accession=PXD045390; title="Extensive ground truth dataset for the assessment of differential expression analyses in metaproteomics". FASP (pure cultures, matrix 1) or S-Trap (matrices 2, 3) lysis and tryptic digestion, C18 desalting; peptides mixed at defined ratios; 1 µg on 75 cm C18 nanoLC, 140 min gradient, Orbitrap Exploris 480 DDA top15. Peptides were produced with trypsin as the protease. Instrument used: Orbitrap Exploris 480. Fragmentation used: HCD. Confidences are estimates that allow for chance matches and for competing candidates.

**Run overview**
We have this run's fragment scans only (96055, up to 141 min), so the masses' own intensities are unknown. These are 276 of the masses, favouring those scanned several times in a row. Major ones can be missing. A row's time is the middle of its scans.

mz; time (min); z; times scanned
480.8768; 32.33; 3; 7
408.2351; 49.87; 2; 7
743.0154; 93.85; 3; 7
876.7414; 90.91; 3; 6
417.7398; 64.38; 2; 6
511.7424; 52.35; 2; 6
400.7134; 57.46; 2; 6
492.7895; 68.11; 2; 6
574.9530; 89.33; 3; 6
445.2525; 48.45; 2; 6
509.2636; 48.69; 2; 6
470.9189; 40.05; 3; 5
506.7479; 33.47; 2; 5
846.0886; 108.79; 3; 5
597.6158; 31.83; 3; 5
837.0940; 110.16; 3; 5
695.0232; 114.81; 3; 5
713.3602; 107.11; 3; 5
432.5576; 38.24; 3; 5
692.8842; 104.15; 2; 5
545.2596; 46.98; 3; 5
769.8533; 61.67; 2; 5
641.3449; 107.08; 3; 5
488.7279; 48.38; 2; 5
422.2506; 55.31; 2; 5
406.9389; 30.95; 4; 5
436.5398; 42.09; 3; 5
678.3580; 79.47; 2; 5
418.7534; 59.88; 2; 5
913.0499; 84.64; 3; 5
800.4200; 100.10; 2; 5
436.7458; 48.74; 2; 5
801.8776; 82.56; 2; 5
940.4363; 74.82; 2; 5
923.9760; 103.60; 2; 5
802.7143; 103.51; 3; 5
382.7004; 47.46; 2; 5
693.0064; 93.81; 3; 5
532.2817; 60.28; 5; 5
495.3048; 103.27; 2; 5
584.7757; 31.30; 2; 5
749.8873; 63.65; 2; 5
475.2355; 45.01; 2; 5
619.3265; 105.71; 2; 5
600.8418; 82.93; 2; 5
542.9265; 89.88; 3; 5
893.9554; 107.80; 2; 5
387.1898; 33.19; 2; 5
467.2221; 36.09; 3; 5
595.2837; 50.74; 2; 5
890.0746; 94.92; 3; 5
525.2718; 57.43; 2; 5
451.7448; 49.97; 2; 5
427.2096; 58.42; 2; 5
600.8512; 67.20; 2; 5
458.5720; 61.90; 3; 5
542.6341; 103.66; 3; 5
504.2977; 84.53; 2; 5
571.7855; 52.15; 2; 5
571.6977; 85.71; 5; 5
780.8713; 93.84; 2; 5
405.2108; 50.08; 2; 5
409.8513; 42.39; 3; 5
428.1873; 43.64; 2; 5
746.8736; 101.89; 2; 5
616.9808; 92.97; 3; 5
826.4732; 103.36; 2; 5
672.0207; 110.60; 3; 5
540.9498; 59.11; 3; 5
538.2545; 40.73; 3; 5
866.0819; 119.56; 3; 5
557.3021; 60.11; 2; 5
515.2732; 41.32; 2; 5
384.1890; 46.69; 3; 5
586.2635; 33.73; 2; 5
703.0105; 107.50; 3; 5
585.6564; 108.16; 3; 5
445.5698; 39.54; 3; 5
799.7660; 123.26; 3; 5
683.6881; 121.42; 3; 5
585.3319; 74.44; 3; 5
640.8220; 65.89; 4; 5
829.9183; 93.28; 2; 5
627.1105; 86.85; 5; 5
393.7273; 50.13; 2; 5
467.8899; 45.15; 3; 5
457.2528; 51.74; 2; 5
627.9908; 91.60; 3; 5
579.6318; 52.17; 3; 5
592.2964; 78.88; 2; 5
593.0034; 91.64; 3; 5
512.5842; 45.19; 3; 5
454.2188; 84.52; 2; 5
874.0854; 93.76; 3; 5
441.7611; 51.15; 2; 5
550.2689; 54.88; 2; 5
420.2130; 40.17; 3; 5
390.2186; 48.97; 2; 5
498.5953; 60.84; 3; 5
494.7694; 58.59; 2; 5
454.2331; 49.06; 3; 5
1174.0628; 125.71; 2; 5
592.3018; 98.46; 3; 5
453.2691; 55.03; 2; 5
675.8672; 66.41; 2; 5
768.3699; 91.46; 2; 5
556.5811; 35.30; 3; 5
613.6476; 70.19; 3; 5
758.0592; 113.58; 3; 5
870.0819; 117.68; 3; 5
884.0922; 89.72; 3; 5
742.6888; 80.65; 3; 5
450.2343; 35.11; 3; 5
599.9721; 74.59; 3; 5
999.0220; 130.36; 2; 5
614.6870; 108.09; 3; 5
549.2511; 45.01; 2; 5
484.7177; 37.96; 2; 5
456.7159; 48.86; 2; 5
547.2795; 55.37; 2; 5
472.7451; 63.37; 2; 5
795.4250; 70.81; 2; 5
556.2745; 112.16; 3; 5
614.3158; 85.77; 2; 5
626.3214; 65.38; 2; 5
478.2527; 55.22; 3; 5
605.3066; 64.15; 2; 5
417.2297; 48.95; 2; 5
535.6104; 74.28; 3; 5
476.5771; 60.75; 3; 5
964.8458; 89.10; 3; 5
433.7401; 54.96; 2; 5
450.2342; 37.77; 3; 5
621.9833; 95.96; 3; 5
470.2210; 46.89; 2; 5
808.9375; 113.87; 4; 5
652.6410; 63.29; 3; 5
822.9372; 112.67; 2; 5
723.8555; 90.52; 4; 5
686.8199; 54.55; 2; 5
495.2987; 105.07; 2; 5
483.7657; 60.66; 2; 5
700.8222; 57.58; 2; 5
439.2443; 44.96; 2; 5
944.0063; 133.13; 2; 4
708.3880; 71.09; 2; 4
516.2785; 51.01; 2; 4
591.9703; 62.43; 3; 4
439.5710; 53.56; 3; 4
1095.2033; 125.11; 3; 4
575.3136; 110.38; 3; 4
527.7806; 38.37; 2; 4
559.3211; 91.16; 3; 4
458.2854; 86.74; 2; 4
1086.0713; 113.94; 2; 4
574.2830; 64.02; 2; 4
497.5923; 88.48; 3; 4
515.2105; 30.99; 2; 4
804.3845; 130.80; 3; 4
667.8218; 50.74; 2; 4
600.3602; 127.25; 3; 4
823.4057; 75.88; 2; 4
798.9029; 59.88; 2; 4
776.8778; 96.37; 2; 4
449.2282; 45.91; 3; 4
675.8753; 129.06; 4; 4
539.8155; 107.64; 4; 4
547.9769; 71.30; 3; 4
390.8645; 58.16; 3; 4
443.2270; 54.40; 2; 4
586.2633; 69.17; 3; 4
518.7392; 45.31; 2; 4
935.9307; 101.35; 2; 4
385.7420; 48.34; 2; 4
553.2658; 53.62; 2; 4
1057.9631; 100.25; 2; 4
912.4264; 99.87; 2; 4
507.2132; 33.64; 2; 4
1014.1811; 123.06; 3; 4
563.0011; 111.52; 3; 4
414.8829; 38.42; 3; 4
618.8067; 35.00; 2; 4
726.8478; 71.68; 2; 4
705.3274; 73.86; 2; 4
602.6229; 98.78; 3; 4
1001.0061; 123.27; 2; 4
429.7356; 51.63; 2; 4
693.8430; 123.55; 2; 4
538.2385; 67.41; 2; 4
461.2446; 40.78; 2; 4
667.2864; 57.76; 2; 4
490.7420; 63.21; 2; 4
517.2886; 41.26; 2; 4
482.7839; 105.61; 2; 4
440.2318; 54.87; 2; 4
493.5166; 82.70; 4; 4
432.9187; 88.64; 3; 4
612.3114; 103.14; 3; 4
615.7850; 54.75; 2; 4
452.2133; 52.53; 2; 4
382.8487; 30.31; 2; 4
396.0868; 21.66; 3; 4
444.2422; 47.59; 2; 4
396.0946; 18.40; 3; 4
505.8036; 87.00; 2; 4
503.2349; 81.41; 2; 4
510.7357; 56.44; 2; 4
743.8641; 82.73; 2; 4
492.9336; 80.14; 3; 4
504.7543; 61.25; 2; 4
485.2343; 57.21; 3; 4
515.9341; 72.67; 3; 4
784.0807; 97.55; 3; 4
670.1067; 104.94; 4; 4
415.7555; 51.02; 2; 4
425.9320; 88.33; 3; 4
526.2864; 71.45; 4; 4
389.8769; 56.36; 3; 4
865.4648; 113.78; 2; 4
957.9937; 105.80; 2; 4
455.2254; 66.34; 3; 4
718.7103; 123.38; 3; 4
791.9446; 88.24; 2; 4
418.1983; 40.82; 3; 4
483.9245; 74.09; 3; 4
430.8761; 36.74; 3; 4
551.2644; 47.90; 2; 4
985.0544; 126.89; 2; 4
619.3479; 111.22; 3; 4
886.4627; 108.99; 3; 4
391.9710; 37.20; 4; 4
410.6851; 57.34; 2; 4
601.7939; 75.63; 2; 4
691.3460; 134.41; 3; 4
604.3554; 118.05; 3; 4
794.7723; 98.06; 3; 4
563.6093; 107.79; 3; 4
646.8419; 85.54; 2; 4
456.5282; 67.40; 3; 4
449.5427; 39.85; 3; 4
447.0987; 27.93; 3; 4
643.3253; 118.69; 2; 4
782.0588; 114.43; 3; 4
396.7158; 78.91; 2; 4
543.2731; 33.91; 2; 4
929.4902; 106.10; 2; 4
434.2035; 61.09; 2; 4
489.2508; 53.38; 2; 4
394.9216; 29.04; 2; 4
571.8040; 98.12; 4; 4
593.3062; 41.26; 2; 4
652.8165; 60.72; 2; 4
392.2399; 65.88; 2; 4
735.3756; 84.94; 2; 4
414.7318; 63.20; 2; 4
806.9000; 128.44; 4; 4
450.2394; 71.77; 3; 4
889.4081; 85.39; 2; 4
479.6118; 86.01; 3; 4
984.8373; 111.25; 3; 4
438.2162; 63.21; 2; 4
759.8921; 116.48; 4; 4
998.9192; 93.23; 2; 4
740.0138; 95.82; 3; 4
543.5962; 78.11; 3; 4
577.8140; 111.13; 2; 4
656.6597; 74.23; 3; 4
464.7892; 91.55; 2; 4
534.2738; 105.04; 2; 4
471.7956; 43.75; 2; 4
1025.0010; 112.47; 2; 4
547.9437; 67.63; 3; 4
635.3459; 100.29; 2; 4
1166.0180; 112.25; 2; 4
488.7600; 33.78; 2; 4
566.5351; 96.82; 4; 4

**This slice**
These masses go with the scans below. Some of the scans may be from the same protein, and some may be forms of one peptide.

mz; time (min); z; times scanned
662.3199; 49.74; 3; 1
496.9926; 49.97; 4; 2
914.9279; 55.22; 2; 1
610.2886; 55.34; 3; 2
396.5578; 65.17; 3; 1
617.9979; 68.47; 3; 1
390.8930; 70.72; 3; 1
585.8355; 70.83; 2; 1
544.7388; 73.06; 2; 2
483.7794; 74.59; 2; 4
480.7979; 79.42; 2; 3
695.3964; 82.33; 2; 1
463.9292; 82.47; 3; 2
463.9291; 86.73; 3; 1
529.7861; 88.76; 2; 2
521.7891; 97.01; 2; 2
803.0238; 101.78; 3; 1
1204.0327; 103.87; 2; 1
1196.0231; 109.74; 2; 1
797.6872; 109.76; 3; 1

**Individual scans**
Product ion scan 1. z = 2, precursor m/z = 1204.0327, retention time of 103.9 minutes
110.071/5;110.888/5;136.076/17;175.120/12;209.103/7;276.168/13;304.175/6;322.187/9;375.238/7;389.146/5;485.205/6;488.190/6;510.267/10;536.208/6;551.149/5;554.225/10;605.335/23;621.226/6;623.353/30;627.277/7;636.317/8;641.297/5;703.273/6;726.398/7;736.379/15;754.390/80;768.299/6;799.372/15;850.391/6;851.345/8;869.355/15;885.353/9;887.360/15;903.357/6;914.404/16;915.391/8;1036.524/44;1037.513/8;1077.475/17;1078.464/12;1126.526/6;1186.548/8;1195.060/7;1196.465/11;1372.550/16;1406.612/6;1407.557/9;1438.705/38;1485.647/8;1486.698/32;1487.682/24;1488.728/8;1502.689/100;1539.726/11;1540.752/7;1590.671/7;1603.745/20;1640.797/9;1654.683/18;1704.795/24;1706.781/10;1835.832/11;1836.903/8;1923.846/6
First choice: FSYSSMTTPSQLYDYNM[Oxidation]VTR [99%]
Protein: Protease II (ptrB, Q1MJK3, Rhizobium johnstonii)
Marked peaks:
ion	m/z
y1+ +R	175.120
y2+ +T	276.168
y3+ +V	375.238
y5+ +NM[Oxidation]	636.317
y6+ +Y	799.372
y7+ +D	914.404
y8+ +Y	1077.475
y12+	1502.689
y13+ +T	1603.745
y14+ +T	1704.795
y15+ +M	1835.832
b4+	485.205
b6+ +SM	703.273
y12-CH4SO+	1438.705
y12-NH3+	1485.647
y14-CH4SO+	1640.797
y18-NH3++	1078.464
b5-H2O+	554.225
b8-H2O+	887.360
b14-H2O+	1590.671
imm(Y)	136.076

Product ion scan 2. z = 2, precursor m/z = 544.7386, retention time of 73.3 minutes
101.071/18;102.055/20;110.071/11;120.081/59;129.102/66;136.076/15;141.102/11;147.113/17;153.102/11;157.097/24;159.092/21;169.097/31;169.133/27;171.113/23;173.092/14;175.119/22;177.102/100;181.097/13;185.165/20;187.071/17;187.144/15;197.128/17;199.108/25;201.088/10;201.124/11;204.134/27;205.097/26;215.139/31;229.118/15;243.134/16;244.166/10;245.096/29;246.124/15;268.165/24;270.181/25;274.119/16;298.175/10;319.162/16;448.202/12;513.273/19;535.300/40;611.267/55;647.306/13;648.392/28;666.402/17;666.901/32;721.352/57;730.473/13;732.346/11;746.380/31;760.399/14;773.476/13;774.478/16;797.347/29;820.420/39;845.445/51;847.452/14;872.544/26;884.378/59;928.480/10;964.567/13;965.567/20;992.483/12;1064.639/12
First choice: GFSWYEDGK [99%]
Protein: Protease II (ptrB, Q1MJK3, Rhizobium johnstonii)
Marked peaks:
ion	m/z
y1+ +K	147.113
y2+ +G	204.134
y3+ +D	319.162
y4+ +E	448.202
y5+ +Y	611.267
y6+ +W	797.347
y7+ +S	884.378
b2+ +GF	205.097
y1-H2O+	129.102
b3-H2O+	274.119
a2+	177.102
imm(E)	102.055
imm(F)	120.081
imm(Y)	136.076
imm(W)	159.092

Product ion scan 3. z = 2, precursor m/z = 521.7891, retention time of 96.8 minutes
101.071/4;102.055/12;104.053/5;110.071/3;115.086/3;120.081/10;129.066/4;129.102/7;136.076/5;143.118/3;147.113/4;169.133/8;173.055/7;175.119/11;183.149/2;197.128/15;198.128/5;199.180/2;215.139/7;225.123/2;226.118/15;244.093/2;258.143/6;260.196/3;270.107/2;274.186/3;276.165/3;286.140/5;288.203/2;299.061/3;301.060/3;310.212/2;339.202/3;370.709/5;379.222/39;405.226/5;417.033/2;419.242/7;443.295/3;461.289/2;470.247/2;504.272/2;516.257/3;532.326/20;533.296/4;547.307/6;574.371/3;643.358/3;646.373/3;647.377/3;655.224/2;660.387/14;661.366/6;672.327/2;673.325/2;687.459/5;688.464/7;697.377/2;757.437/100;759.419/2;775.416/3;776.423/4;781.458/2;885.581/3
First choice: DGLPQIMIR [99%]
Protein: Protease II (ptrB, Q1MJK3, Rhizobium johnstonii)
Marked peaks:
ion	m/z
y1+ +R	175.119
y2+ +I	288.203
y3+ +M	419.242
y4+ +I	532.326
y5+ +Q	660.387
y6+ +P	757.437
y6++	379.222
b2+ +DG	173.055
b3+ +L	286.140
y5-NH3+	643.358
y6-NH3++	370.709
a3+	258.143
internal PQ	226.118
internal LPQ	339.202
imm(Q)	101.071
imm(M)	104.053

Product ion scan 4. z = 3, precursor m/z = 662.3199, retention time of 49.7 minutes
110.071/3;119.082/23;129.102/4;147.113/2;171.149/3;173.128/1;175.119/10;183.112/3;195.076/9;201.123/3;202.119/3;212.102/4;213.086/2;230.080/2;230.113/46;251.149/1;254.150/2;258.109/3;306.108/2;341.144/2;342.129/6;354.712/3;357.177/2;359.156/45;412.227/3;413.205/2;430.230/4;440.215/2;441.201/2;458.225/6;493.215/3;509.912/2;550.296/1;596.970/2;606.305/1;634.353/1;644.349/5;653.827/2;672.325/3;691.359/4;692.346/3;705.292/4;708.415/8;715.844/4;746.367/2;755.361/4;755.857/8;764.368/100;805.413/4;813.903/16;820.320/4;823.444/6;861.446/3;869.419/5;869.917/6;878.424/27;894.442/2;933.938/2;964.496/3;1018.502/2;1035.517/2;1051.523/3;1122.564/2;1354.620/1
First choice: TQEVPSGHNPDDYITRR [99%]
Protein: Protease II (ptrB, Q1MJK3, Rhizobium johnstonii)
Marked peaks:
ion	m/z
y1+ +R	175.119
y5+	708.415
y5++	354.712
y6+ +D	823.444
y6++	412.227
y8+ +PD	1035.517
y11++ +GHN	672.325
y12++ +S	715.844
y13++ +P	764.368
y14++ +V	813.903
y15++ +E	878.424
b2+ +TQ	230.113
b3+ +E	359.156
b4+ +V	458.225
y8-NH3+	1018.502
y13-H2O++	755.361
y13-NH3++	755.857
y15-H2O++	869.419
y15-NH3++	869.917
y16-NH3++	933.938
b2-H2O+	212.102
b2-NH3+	213.086
b3-H2O+	341.144
b3-NH3+	342.129
b4-H2O+	440.215
b4-NH3+	441.201
a2+	202.119
a4+	430.230
internal QE	258.109
internal QEV	357.177
internal EVPS	413.205
internal PSGHN	493.215
imm(H)	110.071

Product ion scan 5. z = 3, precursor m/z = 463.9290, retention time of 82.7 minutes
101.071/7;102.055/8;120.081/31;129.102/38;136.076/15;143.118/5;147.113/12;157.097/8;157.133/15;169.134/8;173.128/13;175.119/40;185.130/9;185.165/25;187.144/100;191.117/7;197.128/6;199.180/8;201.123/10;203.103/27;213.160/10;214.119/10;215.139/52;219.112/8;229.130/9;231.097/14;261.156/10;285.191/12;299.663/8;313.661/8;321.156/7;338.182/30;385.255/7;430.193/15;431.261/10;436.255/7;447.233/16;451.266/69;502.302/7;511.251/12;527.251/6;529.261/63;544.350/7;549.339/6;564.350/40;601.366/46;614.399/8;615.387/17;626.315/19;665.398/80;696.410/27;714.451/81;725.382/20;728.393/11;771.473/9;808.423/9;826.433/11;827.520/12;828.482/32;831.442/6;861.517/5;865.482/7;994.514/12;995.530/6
First choice: DGEKVPVTLLYR [99%]
Protein: Protease II (ptrB, Q1MJK3, Rhizobium johnstonii)
Marked peaks:
ion	m/z
y1+ +R	175.119
y2+ +Y	338.182
y3+ +L	451.266
y4+ +L	564.350
y5+ +T	665.398
y7+ +PV	861.517
y7++	431.261
b4+	430.193
b5+ +V	529.261
b6+ +P	626.315
b6++	313.661
b7+ +V	725.382
b8+ +T	826.433
y2-NH3+	321.156
b5-H2O+	511.251
b8-H2O+	808.423
imm(E)	102.055
imm(Y)	136.076

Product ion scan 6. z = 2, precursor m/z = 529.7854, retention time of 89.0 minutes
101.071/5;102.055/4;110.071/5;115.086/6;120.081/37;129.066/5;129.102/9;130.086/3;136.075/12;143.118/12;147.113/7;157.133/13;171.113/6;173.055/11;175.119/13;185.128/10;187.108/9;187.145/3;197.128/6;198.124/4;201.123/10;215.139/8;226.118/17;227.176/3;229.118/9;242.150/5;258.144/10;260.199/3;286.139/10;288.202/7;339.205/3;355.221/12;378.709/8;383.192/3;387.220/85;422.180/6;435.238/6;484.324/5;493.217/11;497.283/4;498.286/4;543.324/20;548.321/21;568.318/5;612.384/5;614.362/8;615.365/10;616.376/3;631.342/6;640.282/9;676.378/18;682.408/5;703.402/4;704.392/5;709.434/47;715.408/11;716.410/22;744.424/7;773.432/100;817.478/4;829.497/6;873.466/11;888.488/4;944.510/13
Compared with scan 3, this peptide measures about 15.99 Da heavier. Shared peaks include scan 3's b2+, b3+, y1+ and y2+. Moved by the same mass, divided by the ion's charge: that scan's y3+ to 435.238, y4+ to 548.321, y5+ to 676.378, y6+ to 773.432, y6++ to 387.220.
First choice: DGLPQIM[Oxidation]IR [99%]
Protein: Protease II (ptrB, Q1MJK3, Rhizobium johnstonii)
Marked peaks:
ion	m/z
y1+ +R	175.119
y2+ +I	288.202
y3+ +M[Oxidation]	435.238
y4+ +I	548.321
y5+ +Q	676.378
y6+ +P	773.432
y6++	387.220
b2+ +DG	173.055
b3+ +L	286.139
b4+ +P	383.192
y4-CH4SO+	484.324
y5-CH4SO+	612.384
y6-CH4SO+	709.434
y6-CH4SO++	355.221
y6-NH3++	378.709
a3+	258.144
internal LPQ	339.205
imm(Q)	101.071

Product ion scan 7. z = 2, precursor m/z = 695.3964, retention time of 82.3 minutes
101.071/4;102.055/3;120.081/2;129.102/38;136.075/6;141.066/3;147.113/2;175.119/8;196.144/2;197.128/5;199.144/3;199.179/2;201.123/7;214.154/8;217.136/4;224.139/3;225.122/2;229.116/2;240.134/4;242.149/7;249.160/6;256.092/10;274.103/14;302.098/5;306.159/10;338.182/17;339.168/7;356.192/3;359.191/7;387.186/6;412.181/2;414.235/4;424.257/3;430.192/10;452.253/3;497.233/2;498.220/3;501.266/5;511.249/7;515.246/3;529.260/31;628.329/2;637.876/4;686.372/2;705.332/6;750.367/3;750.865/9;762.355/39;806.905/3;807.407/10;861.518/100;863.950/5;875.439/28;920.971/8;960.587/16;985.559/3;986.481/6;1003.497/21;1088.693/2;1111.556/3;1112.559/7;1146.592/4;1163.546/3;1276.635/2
Same neutral mass as scan 5, in a different charge state and at about the same time. Recurring here: scan 5's b4+, b5+, y1+, y2+ and y7+.
First choice: DGEKVPVTLLYR [90%]
Protein: Protease II (ptrB, Q1MJK3, Rhizobium johnstonii)
Marked peaks:
ion	m/z
y1+ +R	175.119
y2+ +Y	338.182
y7+	861.518
y8+ +V	960.587
y11++ +GEK	637.876
b3+ +DGE	302.098
b4+ +K	430.192
b5+ +V	529.260
b4-H2O+	412.181
b5-H2O+	511.249
a3+	274.103
a5+	501.266
internal VP	197.128
internal VT	201.123
internal GEKV	414.235
imm(E)	102.055
imm(Y)	136.075
Likely also present: GTDIQLGGNLDMR, charge 2, m/z 695.34; its peaks: y2+ 306.159, b4+ 387.186, b5+ 515.246, b6+ 628.329, y6+ 705.332, y7+ 762.355, y8+ 875.439, y9+ 1003.497

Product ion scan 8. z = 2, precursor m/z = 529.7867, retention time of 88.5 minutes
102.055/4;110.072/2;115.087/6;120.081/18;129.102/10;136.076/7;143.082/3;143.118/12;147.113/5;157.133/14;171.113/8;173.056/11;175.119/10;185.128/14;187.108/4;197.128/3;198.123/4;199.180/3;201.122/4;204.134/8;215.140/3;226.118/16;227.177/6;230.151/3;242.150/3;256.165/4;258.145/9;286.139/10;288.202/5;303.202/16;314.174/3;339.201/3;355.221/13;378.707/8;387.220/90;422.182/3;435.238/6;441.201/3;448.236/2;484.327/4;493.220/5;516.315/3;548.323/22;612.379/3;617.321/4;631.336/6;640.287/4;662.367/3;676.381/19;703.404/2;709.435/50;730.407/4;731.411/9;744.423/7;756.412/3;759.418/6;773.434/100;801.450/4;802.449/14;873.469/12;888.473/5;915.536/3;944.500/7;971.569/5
Same precursor as scan 6 and at about the same time. Recurring here: scan 6's b3+, y1+, y2+, y3+, y4+, y5+, y6+ and y6++.
First choice: DGLPQIM[Oxidation]IR [99%]
Protein: Protease II (ptrB, Q1MJK3, Rhizobium johnstonii)
Marked peaks:
ion	m/z
y1+ +R	175.119
y2+ +I	288.202
y3+ +M[Oxidation]	435.238
y4+ +I	548.323
y5+ +Q	676.381
y6+ +P	773.434
y6++	387.220
b2+ +DG	173.056
b3+ +L	286.139
y4-CH4SO+	484.327
y5-CH4SO+	612.379
y6-CH4SO+	709.435
y6-NH3+	756.412
y6-CH4SO++	355.221
y6-NH3++	378.707
a3+	258.145
internal GL-CO	143.118
internal GL	171.113
internal PQ-CO	198.123
internal PQ	226.118
internal QI	242.150
internal LPQ	339.201
Likely also present: AAIALDDVIR, charge 2, m/z 528.81; its peaks: b2+ 143.082, b3+ 256.165, y5+ 617.321, y6+ 730.407, y7+ 801.450

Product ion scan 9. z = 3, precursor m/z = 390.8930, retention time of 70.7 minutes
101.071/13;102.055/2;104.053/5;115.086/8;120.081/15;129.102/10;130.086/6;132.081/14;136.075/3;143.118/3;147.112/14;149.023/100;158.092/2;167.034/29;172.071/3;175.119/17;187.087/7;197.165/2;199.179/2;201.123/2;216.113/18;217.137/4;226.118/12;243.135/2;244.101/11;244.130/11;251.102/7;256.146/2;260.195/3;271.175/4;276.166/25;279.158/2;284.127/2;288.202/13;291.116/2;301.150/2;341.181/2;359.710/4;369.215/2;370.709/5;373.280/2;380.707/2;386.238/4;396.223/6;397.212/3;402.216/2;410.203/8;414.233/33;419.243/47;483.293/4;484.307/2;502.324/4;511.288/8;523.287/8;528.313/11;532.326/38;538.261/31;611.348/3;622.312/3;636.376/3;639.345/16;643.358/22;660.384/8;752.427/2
Against scan 3, the neutral mass is about 128.09 Da heavier. Recurring here: scan 3's y1+, y2+, y3+, y4+ and y5+. Moved by the same mass: that scan's b2+ to 301.150 (b3+ here), b3+ to 414.233 (b4+ here).
First choice: KDGLPQIMIR [99%]
Protein: Protease II (ptrB, Q1MJK3, Rhizobium johnstonii)
Marked peaks:
ion	m/z
y1+ +R	175.119
y2+ +I	288.202
y3+ +M	419.243
y4+ +I	532.326
y5+ +Q	660.384
b2+ +KD	244.130
b3+ +G	301.150
b4+ +L	414.233
b5+ +P	511.288
b5++	256.146
b6+ +Q	639.345
b7+ +I	752.427
y1-NH3+	158.092
y2-NH3+	271.175
y3-NH3+	402.216
y5-NH3+	643.358
y6-NH3++	370.709
b2-H2O+	226.118
b4-H2O+	396.223
b6-NH3+	622.312
a4+	386.238
a5+	483.293
a6+	611.348
imm(Q)	101.071
imm(M)	104.053

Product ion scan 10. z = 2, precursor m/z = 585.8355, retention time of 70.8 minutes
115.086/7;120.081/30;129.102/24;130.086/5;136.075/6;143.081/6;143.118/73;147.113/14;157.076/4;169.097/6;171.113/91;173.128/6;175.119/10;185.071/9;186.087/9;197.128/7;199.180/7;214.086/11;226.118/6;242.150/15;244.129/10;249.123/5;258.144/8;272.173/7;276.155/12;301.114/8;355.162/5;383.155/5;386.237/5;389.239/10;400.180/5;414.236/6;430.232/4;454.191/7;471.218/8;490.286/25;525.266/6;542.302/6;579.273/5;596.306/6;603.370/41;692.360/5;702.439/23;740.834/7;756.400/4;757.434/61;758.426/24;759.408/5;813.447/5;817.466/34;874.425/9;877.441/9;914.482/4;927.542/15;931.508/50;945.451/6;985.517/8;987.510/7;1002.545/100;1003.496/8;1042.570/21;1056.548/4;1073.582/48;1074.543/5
Same neutral mass as scan 9, in a different charge state and at about the same time. Recurring here: scan 9's b2+, b4+ and y1+.
First choice: KDGLPQIMIR [90%]
Protein: Protease II (ptrB, Q1MJK3, Rhizobium johnstonii)
Marked peaks:
ion	m/z
y1+ +R	175.119
y6+	757.434
y8+ +GL	927.542
y9+ +D	1042.570
b2+ +KD	244.129
b4+ +GL	414.236
b2-H2O+	226.118
a4+	386.237
Likely also present: VAANDVLTIEK, charge 2, m/z 586.83; its peaks: y1+ 147.113, b2+ 171.113, b3+ 242.150, y2+ 276.155, y3+ 389.239, b5+ 471.218, y4+ 490.286, y5+ 603.370, y6+ 702.439, y7+ 817.466, y8+ 931.508, y9+ 1002.545, y10+ 1073.582

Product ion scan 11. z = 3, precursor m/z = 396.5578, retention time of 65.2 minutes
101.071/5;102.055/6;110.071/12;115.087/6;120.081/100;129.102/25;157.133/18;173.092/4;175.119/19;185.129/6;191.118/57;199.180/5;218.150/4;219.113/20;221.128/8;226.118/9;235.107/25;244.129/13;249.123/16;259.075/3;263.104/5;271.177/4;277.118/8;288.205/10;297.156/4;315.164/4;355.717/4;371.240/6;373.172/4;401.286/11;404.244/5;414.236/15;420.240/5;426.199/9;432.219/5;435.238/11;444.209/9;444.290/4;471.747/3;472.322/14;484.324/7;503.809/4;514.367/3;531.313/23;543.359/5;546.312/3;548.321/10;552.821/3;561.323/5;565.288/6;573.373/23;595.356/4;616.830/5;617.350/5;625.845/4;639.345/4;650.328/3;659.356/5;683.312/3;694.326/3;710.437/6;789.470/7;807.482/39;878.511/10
First choice: KDGLPQIM[Oxidation]IR via the M+1 peak [90%]
Protein: Protease II (ptrB, Q1MJK3, Rhizobium johnstonii)
Marked peaks:
ion	m/z
y1+ +R	175.119
y2+ +I	288.205
y3+ +M[Oxidation]	435.238
y4+ +I	548.321
b2+ +KD	244.129
b4+ +GL	414.236
b6+ +PQ	639.345
y2-NH3+	271.177
y3-CH4SO+	371.240
y4-CH4SO+	484.324
y5-NH3+	659.356
b2-H2O+	226.118
imm(Q)	101.071

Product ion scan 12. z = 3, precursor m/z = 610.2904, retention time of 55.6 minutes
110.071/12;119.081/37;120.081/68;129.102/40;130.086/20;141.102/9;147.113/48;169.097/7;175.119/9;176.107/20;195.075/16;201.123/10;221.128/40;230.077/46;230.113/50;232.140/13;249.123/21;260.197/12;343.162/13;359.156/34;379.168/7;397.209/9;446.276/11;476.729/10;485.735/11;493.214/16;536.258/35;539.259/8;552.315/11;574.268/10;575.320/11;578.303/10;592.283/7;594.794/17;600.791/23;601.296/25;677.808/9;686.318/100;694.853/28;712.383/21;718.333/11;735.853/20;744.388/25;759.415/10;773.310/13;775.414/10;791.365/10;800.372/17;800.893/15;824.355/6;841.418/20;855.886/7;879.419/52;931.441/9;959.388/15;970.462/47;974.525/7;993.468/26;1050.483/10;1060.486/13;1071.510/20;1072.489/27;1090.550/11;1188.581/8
Compared with scan 4, this peptide measures about 156.09 Da lighter. Recurring here: scan 4's b2+, b3+ and y1+. Shifted by that mass, divided by the ion's charge: scan 4's y5+ to 552.315 (y4+ here), y8+ to 879.419 (y7+ here), y13++ to 686.318 (y12++ here), y14++ to 735.853 (y13++ here), y15++ to 800.372 (y14++ here).
First choice: TQEVPSGHNPDDYITR [90%]
Protein: Protease II (ptrB, Q1MJK3, Rhizobium johnstonii)
Marked peaks:
ion	m/z
y1+ +R	175.119
y4+ +YIT	552.315
y7+ +PDD	879.419
y8+ +N	993.468
y12++	686.318
y13++ +V	735.853
y14++ +E	800.372
b2+ +TQ	230.113
b3+ +E	359.156
y12-NH3++	677.808
y14-H2O++	791.365
y15-NH3++	855.886
internal PSGHN	493.214
imm(H)	110.071
Likely also present: FTEEHEWLK, charge 2, m/z 609.79; its peaks: y1+ 147.113, b2+ 249.123, y2+ 260.197, y3+ 446.276, y4+ 575.320, b6+ 773.310, y6+ 841.418, b7+ 959.388, y7+ 970.462, y8+ 1071.510

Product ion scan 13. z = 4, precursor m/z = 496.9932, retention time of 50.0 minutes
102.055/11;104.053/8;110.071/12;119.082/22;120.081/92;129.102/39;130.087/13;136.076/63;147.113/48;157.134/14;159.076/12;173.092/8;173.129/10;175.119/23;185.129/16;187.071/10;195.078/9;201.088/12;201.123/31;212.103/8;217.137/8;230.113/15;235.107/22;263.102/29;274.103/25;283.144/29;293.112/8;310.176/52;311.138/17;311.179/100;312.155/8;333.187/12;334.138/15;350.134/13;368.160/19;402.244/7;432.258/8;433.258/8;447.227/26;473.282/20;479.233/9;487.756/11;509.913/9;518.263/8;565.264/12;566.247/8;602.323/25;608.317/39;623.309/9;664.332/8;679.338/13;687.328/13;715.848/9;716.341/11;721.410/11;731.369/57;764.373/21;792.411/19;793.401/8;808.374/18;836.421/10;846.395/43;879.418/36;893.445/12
Same neutral mass as scan 4, at another charge and at about the same time. Shared peaks include that scan's b2+, y1+, y12++ and y13++.
First choice: TQEVPSGHNPDDYITRR [90%]
Protein: Protease II (ptrB, Q1MJK3, Rhizobium johnstonii)
Marked peaks:
ion	m/z
y1+ +R	175.119
y8++	518.263
y12++	715.848
y13++ +P	764.373
y13+++	509.913
b2+ +TQ	230.113
b2-H2O+	212.103
imm(E)	102.055
imm(H)	110.071
imm(Y)	136.076

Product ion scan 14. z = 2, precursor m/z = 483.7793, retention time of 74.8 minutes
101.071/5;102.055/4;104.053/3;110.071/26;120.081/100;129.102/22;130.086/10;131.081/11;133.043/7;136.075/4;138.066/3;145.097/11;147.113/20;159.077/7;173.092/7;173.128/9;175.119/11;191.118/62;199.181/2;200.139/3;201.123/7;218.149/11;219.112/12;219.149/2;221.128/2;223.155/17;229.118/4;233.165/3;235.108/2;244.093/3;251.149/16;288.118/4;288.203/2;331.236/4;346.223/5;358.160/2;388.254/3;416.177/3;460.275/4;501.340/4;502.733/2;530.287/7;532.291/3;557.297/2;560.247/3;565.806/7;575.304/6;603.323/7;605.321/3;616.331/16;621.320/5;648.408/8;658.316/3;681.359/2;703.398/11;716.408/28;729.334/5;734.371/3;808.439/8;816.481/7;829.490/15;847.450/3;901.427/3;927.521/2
First choice: HLLWLER [90%]
Protein: Protease II (ptrB, Q1MJK3, Rhizobium johnstonii)
Marked peaks:
ion	m/z
y1+ +R	175.119
y4+ +WLE	603.323
y5+ +L	716.408
y6+ +L	829.490
b2+ +HL	251.149
b3-H2O+	346.223
a2+	223.155
imm(E)	102.055
imm(H)	110.071
Likely also present: AFTADQLKDELAK, charge 3, m/z 483.92; its peaks: y1+ 147.113, y2+ 218.149, b2+ 219.112, y4+ 460.275, y5+ 575.304, y6+ 703.398, y7+ 816.481

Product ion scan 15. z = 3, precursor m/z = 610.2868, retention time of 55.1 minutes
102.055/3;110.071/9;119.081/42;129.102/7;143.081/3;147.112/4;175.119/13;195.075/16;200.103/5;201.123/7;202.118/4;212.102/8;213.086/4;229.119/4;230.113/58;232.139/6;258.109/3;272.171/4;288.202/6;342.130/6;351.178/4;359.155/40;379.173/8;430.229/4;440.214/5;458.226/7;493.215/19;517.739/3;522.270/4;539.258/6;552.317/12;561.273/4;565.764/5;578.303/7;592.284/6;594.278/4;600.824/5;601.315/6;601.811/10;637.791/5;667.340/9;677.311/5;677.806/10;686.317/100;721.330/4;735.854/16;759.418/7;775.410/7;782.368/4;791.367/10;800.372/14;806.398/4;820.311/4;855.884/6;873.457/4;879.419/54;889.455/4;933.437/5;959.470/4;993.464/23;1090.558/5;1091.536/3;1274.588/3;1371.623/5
Same precursor as scan 12 and at about the same time. Shared peaks include that scan's b3+, y1+, y4+, y7+, y8+, y12++, y13++ and y14++.
First choice: TQEVPSGHNPDDYITR [99%]
Protein: Protease II (ptrB, Q1MJK3, Rhizobium johnstonii)
Marked peaks:
ion	m/z
y1+ +R	175.119
y4+ +YIT	552.317
y5+ +D	667.340
y6+ +D	782.368
y7+ +P	879.419
y7++	440.214
y8+ +N	993.464
y9++ +H	565.764
y10++ +G	594.278
y11++ +S	637.791
y12+ +P	1371.623
y12++	686.317
y13++ +V	735.854
y14++ +E	800.372
b2+ +TQ	230.113
b3+ +E	359.155
b4+ +V	458.226
y12-H2O++	677.311
y12-NH3++	677.806
y14-H2O++	791.367
y15-NH3++	855.884
b2-H2O+	212.102
b2-NH3+	213.086
b3-NH3+	342.130
a2+	202.118
a4+	430.229
internal EV-CO	201.123
internal EV	229.119
internal QE	258.109
internal PSGH	379.173
internal PSGHN	493.215
imm(E)	102.055
imm(H)	110.071

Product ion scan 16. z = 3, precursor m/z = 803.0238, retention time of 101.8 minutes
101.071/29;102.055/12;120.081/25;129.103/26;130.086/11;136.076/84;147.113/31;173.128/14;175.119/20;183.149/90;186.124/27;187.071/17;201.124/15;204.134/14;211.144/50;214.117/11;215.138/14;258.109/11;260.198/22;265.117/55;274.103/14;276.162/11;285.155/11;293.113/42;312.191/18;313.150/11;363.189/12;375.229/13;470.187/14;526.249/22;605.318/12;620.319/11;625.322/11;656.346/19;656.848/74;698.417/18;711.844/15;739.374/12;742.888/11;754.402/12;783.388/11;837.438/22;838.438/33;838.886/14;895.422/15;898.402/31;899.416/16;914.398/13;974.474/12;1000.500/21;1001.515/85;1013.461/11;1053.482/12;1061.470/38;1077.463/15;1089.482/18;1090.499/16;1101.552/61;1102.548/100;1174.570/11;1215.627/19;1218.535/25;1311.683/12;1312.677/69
Same neutral mass as scan 1, in a different charge state, but 2 min earlier. A modification may sit on another residue here, which would move the fragments between the two sites. Recurring here: scan 1's y1+, y2+ and y3+.
First choice: FSYSSM[Oxidation]TTPSQLYDYNMVTR [90%]
Protein: Protease II (ptrB, Q1MJK3, Rhizobium johnstonii)
Marked peaks:
ion	m/z
y1+ +R	175.119
y2+ +T	276.162
y3+ +V	375.229
y5+ +NM	620.319
y6+ +Y	783.388
y7+ +D	898.402
y8+ +Y	1061.470
y9+ +L	1174.570
imm(Q)	101.071
imm(F)	120.081
imm(Y)	136.076
Likely also present: YEPITYGEYIDLK, charge 2, m/z 802.40; its peaks: y1+ 147.113, y2+ 260.198, b2+ 293.113, y7+ 837.438, y8+ 1000.500, y9+ 1101.552, y11+ 1311.683

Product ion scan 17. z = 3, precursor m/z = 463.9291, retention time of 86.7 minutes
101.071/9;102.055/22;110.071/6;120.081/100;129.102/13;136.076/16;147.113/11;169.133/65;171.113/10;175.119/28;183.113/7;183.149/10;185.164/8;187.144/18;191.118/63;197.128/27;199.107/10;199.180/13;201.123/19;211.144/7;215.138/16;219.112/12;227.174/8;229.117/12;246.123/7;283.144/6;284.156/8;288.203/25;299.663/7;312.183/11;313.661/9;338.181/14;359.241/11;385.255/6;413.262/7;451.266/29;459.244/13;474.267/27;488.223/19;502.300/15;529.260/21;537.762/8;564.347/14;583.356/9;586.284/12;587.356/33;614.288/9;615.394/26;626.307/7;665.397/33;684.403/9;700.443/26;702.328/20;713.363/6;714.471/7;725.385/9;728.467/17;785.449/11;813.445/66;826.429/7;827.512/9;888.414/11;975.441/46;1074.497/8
The same precursor as scan 5, but 4 min later. The peaks in common include that scan's b6++, b7+, b8+, y1+, y2+, y3+, y4+ and y5+.
First choice: DGEKVPVTLLYR [99%]
Protein: Protease II (ptrB, Q1MJK3, Rhizobium johnstonii)
Marked peaks:
ion	m/z
y1+ +R	175.119
y2+ +Y	338.181
y3+ +L	451.266
y4+ +L	564.347
y5+ +T	665.397
b5+	529.260
b6+ +P	626.307
b6++	313.661
b7+ +V	725.385
b8+ +T	826.429
imm(E)	102.055
imm(Y)	136.076
Likely also present: AFPVSWDQFHR, charge 3, m/z 463.89; its peaks: b2+ 219.112, y3+ 459.244, y5+ 702.328, y6+ 888.414, y7+ 975.441

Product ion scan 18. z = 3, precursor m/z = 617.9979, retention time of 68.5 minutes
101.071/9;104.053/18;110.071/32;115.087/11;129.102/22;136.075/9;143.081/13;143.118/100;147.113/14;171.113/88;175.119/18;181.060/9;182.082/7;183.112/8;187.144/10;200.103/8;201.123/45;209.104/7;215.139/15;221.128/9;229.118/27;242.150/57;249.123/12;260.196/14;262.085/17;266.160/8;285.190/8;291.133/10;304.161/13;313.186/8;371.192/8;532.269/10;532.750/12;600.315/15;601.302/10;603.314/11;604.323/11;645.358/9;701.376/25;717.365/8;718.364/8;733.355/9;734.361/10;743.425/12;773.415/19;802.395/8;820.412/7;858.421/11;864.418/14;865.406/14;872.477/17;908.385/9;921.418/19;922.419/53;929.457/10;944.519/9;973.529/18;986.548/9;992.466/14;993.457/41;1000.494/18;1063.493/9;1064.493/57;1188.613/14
First choice: EVVAHKPGTLVISHMAY [40%]
Protein: Protease II (ptrB, Q1MJK3, Rhizobium johnstonii), if the peptide is right
Marked peaks:
ion	m/z
y1+ +Y	182.082
y7+	820.412
y11+	1188.613
b2+ +EV	229.118
y7-H2O+	802.395
b7-H2O+	743.425
a2+	201.123
imm(M)	104.053
imm(H)	110.071
imm(Y)	136.075

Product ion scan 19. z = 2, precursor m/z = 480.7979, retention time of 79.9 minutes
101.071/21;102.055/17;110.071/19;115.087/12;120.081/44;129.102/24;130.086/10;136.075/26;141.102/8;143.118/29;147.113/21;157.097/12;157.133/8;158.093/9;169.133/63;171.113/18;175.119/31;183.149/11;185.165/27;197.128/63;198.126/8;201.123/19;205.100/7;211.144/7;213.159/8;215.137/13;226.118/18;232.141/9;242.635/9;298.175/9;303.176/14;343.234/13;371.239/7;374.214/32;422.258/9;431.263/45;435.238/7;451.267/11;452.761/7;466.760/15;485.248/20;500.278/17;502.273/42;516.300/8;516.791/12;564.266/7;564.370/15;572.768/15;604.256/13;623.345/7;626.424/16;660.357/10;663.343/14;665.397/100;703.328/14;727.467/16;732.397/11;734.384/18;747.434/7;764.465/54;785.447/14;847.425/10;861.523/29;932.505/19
Relative to scan 5, this peptide measures about 429.18 Da lighter. The peaks in common include scan 5's y1+, y3+, y5+, y7+ and y7++. Moved by the same mass: scan 5's b6+ to 197.128 (b2+ here).
First choice: VPVTLLYR [99%]
Protein: Protease II (ptrB, Q1MJK3, Rhizobium johnstonii)
Marked peaks:
ion	m/z
y1+ +R	175.119
y3+ +LY	451.267
y5+ +TL	665.397
y6+ +V	764.465
y7+ +P	861.523
y7++	431.263
b2+ +VP	197.128
y1-NH3+	158.093
y6-NH3+	747.434
y7-H2O++	422.258
a2+	169.133
internal PVT	298.175
imm(Y)	136.075
Likely also present: IVHAHGGLFVVDAVQAAGR, charge 4, m/z 480.02; its peaks: b2+ 213.159, y2+ 232.141, y3+ 303.176, y4+ 374.214, y5+ 502.273, b9+ 932.505

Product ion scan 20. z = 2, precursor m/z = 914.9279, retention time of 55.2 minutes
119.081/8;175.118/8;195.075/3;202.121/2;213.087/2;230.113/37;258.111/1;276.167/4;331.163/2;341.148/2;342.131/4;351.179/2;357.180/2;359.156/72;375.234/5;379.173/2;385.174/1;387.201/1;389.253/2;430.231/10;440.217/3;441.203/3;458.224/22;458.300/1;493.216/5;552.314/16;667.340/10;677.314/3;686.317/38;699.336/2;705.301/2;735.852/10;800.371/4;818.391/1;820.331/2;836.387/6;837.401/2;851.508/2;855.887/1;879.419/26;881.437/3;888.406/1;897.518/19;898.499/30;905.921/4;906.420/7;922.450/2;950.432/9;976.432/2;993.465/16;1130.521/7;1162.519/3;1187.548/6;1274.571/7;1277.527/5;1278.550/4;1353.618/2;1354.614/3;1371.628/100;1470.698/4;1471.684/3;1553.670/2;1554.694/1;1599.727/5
Same neutral mass as scan 15, at another charge and at about the same time. Recurring here: that scan's y4+, y5+, y7+, y8+, y12+, y12++, y13++ and y14++.
First choice: TQEVPSGHNPDDYITR [99%]
Protein: Protease II (ptrB, Q1MJK3, Rhizobium johnstonii)
Marked peaks:
ion	m/z
y1+ +R	175.118
y2+ +T	276.167
y3+ +I	389.253
y4+ +Y	552.314
y5+ +D	667.340
y7+ +PD	879.419
y8+ +N	993.465
y9+ +H	1130.521
y10+ +G	1187.548
y11+ +S	1274.571
y12+ +P	1371.628
y12++	686.317
y13+ +V	1470.698
y13++	735.852
y14+ +E	1599.727
y14++	800.371
b2+ +TQ	230.113
b3+ +E	359.156
b4+ +V	458.224
b7+ +PSG	699.336
b8+ +H	836.387
b9+ +N	950.432
b11+ +PD	1162.519
b12+ +D	1277.527
b14+ +YI	1553.670
y8-NH3+	976.432
y12-H2O+	1353.618
y12-NH3+	1354.614
y12-H2O++	677.314
y15-NH3++	855.887
b2-NH3+	213.087
b3-H2O+	341.148
b3-NH3+	342.131
b4-H2O+	440.217
b4-NH3+	441.203
a2+	202.121
a3+	331.163
a4+	430.231
prec-H2O++	905.921
prec-NH3++	906.420
internal PSGH	379.173
internal PSGHN	493.216

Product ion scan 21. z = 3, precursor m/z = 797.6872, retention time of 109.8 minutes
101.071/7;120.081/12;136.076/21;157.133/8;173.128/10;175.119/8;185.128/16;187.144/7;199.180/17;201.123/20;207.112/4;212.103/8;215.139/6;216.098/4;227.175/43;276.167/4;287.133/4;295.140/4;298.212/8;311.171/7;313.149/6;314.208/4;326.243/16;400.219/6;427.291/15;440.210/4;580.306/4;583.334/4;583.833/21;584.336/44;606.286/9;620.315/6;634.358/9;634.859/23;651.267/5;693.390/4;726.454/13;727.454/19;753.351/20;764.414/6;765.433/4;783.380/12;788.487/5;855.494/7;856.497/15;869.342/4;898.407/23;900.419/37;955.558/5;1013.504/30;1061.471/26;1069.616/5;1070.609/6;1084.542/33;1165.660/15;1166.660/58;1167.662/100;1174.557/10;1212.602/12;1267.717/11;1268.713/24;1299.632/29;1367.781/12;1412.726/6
Relative to scan 16, this peptide measures about 16.01 Da lighter. The peaks in common include scan 16's y1+, y2+, y5+, y6+, y7+, y8+ and y9+.
First choice: FSYSSMTTPSQLYDYNMVTR [90%]
Protein: Protease II (ptrB, Q1MJK3, Rhizobium johnstonii)
Marked peaks:
ion	m/z
y1+ +R	175.119
y2+ +T	276.167
y5+ +NMV	620.315
y6+ +Y	783.380
y7+ +D	898.407
y8+ +Y	1061.471
y9+ +L	1174.557
a2+	207.112
imm(Q)	101.071
imm(F)	120.081
imm(Y)	136.076
Likely also present: LLVTPNVEPEVIIR, charge 2, m/z 796.48; its peaks: b2+ 227.175, b3+ 326.243, b4+ 427.291, y6+ 726.454, y7+ 855.494, y10+ 1165.660

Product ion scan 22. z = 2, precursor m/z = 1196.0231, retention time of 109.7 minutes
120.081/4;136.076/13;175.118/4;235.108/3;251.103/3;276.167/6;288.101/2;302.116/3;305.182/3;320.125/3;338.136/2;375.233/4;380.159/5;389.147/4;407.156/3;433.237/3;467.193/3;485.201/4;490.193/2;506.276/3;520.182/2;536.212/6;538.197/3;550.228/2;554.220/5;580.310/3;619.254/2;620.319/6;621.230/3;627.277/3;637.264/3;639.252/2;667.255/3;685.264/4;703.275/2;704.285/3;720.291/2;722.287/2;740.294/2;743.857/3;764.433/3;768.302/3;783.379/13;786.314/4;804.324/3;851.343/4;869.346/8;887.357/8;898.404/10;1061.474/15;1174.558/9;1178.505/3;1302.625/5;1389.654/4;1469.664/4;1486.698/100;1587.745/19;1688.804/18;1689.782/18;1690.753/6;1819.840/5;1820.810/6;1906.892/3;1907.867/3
The same neutral mass as scan 21, in a different charge state and at about the same time. Recurring here: that scan's y1+, y2+, y5+, y6+, y7+, y8+ and y9+.
First choice: FSYSSMTTPSQLYDYNMVTR [90%]
Protein: Protease II (ptrB, Q1MJK3, Rhizobium johnstonii)
Marked peaks:
ion	m/z
y1+ +R	175.118
y2+ +T	276.167
y3+ +V	375.233
y4+ +M	506.276
y5+ +N	620.319
y6+ +Y	783.379
y7+ +D	898.404
y8+ +Y	1061.474
y9+ +L	1174.558
y10+ +Q	1302.625
y11+ +S	1389.654
y12+ +P	1486.698
y12++	743.857
y13+ +T	1587.745
y14+ +T	1688.804
y15+ +M	1819.840
y16+ +S	1906.892
b2+ +FS	235.108
b4+ +YS	485.201
b6+ +SM	703.275
b7+ +T	804.324
y12-NH3+	1469.664
b3-H2O+	380.159
b4-H2O+	467.193
b5-H2O+	554.220
b6-H2O+	685.264
b7-H2O+	786.314
b8-H2O+	887.357
internal SY	251.103
internal SMT-H2O	302.116
internal SMT	320.125
internal SYS	338.136
imm(F)	120.081
imm(Y)	136.076

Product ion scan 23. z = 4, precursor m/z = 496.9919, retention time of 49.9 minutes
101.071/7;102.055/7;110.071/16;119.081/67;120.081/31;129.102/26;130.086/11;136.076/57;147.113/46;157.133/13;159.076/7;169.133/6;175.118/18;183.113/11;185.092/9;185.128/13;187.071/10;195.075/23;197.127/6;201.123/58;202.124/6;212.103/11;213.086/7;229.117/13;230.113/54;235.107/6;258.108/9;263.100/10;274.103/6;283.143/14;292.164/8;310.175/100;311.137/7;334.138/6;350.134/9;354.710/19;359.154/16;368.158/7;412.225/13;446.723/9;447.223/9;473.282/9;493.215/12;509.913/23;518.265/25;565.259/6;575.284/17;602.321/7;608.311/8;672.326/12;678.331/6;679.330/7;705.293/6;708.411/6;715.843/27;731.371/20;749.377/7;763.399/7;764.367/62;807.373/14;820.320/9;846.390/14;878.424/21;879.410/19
The same neutral mass as scan 4, in a different charge state and at about the same time. The peaks in common include scan 4's y1+, y5+, y5++, y6++, y11++, y12++, y13++ and y15++.
First choice: TQEVPSGHNPDDYITRR [99%]
Protein: Protease II (ptrB, Q1MJK3, Rhizobium johnstonii)
Marked peaks:
ion	m/z
y1+ +R	175.118
y5+	708.411
y5++	354.710
y6++ +D	412.225
y8++ +PD	518.265
y9++ +N	575.284
y11++ +GH	672.326
y12++ +S	715.843
y13++ +P	764.367
y13+++	509.913
y15++ +EV	878.424
b2+ +TQ	230.113
b3+ +E	359.154
b2-H2O+	212.103
b2-NH3+	213.086
internal PSGHN	493.215
imm(Q)	101.071
imm(E)	102.055
imm(H)	110.071
imm(Y)	136.076

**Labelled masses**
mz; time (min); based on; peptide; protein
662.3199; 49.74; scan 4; TQEVPSGHNPDDYITRR; ptrB
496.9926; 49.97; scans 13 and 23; TQEVPSGHNPDDYITRR; ptrB
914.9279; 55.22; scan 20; TQEVPSGHNPDDYITR; ptrB
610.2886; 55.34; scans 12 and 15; TQEVPSGHNPDDYITR; ptrB
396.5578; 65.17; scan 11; KDGLPQIM[Oxidation]IR via the M+1 peak; ptrB
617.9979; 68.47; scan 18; EVVAHKPGTLVISHMAY (only a guess); ptrB, if the peptide is right
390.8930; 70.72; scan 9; KDGLPQIMIR; ptrB
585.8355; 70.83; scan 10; KDGLPQIMIR; ptrB
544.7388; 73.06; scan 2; GFSWYEDGK; ptrB
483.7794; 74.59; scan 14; HLLWLER; ptrB
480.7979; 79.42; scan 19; VPVTLLYR; ptrB
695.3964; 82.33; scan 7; DGEKVPVTLLYR; ptrB
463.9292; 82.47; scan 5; DGEKVPVTLLYR; ptrB
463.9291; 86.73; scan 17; DGEKVPVTLLYR; ptrB
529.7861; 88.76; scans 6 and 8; DGLPQIM[Oxidation]IR; ptrB
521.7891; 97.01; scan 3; DGLPQIMIR; ptrB
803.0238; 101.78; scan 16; FSYSSM[Oxidation]TTPSQLYDYNMVTR; ptrB
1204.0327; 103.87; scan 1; FSYSSMTTPSQLYDYNM[Oxidation]VTR; ptrB
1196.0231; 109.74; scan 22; FSYSSMTTPSQLYDYNMVTR; ptrB
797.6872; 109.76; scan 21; FSYSSMTTPSQLYDYNMVTR; ptrB

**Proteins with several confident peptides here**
- Scans 1, 2, 3, 4, 5, 6, 7, 8, 9, 10, 11, 12, 13, 14, 15, 16, 17, 19, 20, 21, 22 and 23: 9 peptides of Protease II (ptrB, Q1MJK3, Rhizobium johnstonii). These scans cover residues 348-364, 398-417, 424-440, 447-458 and 511-519 of its 702 residues. Scan 18 may belong here too.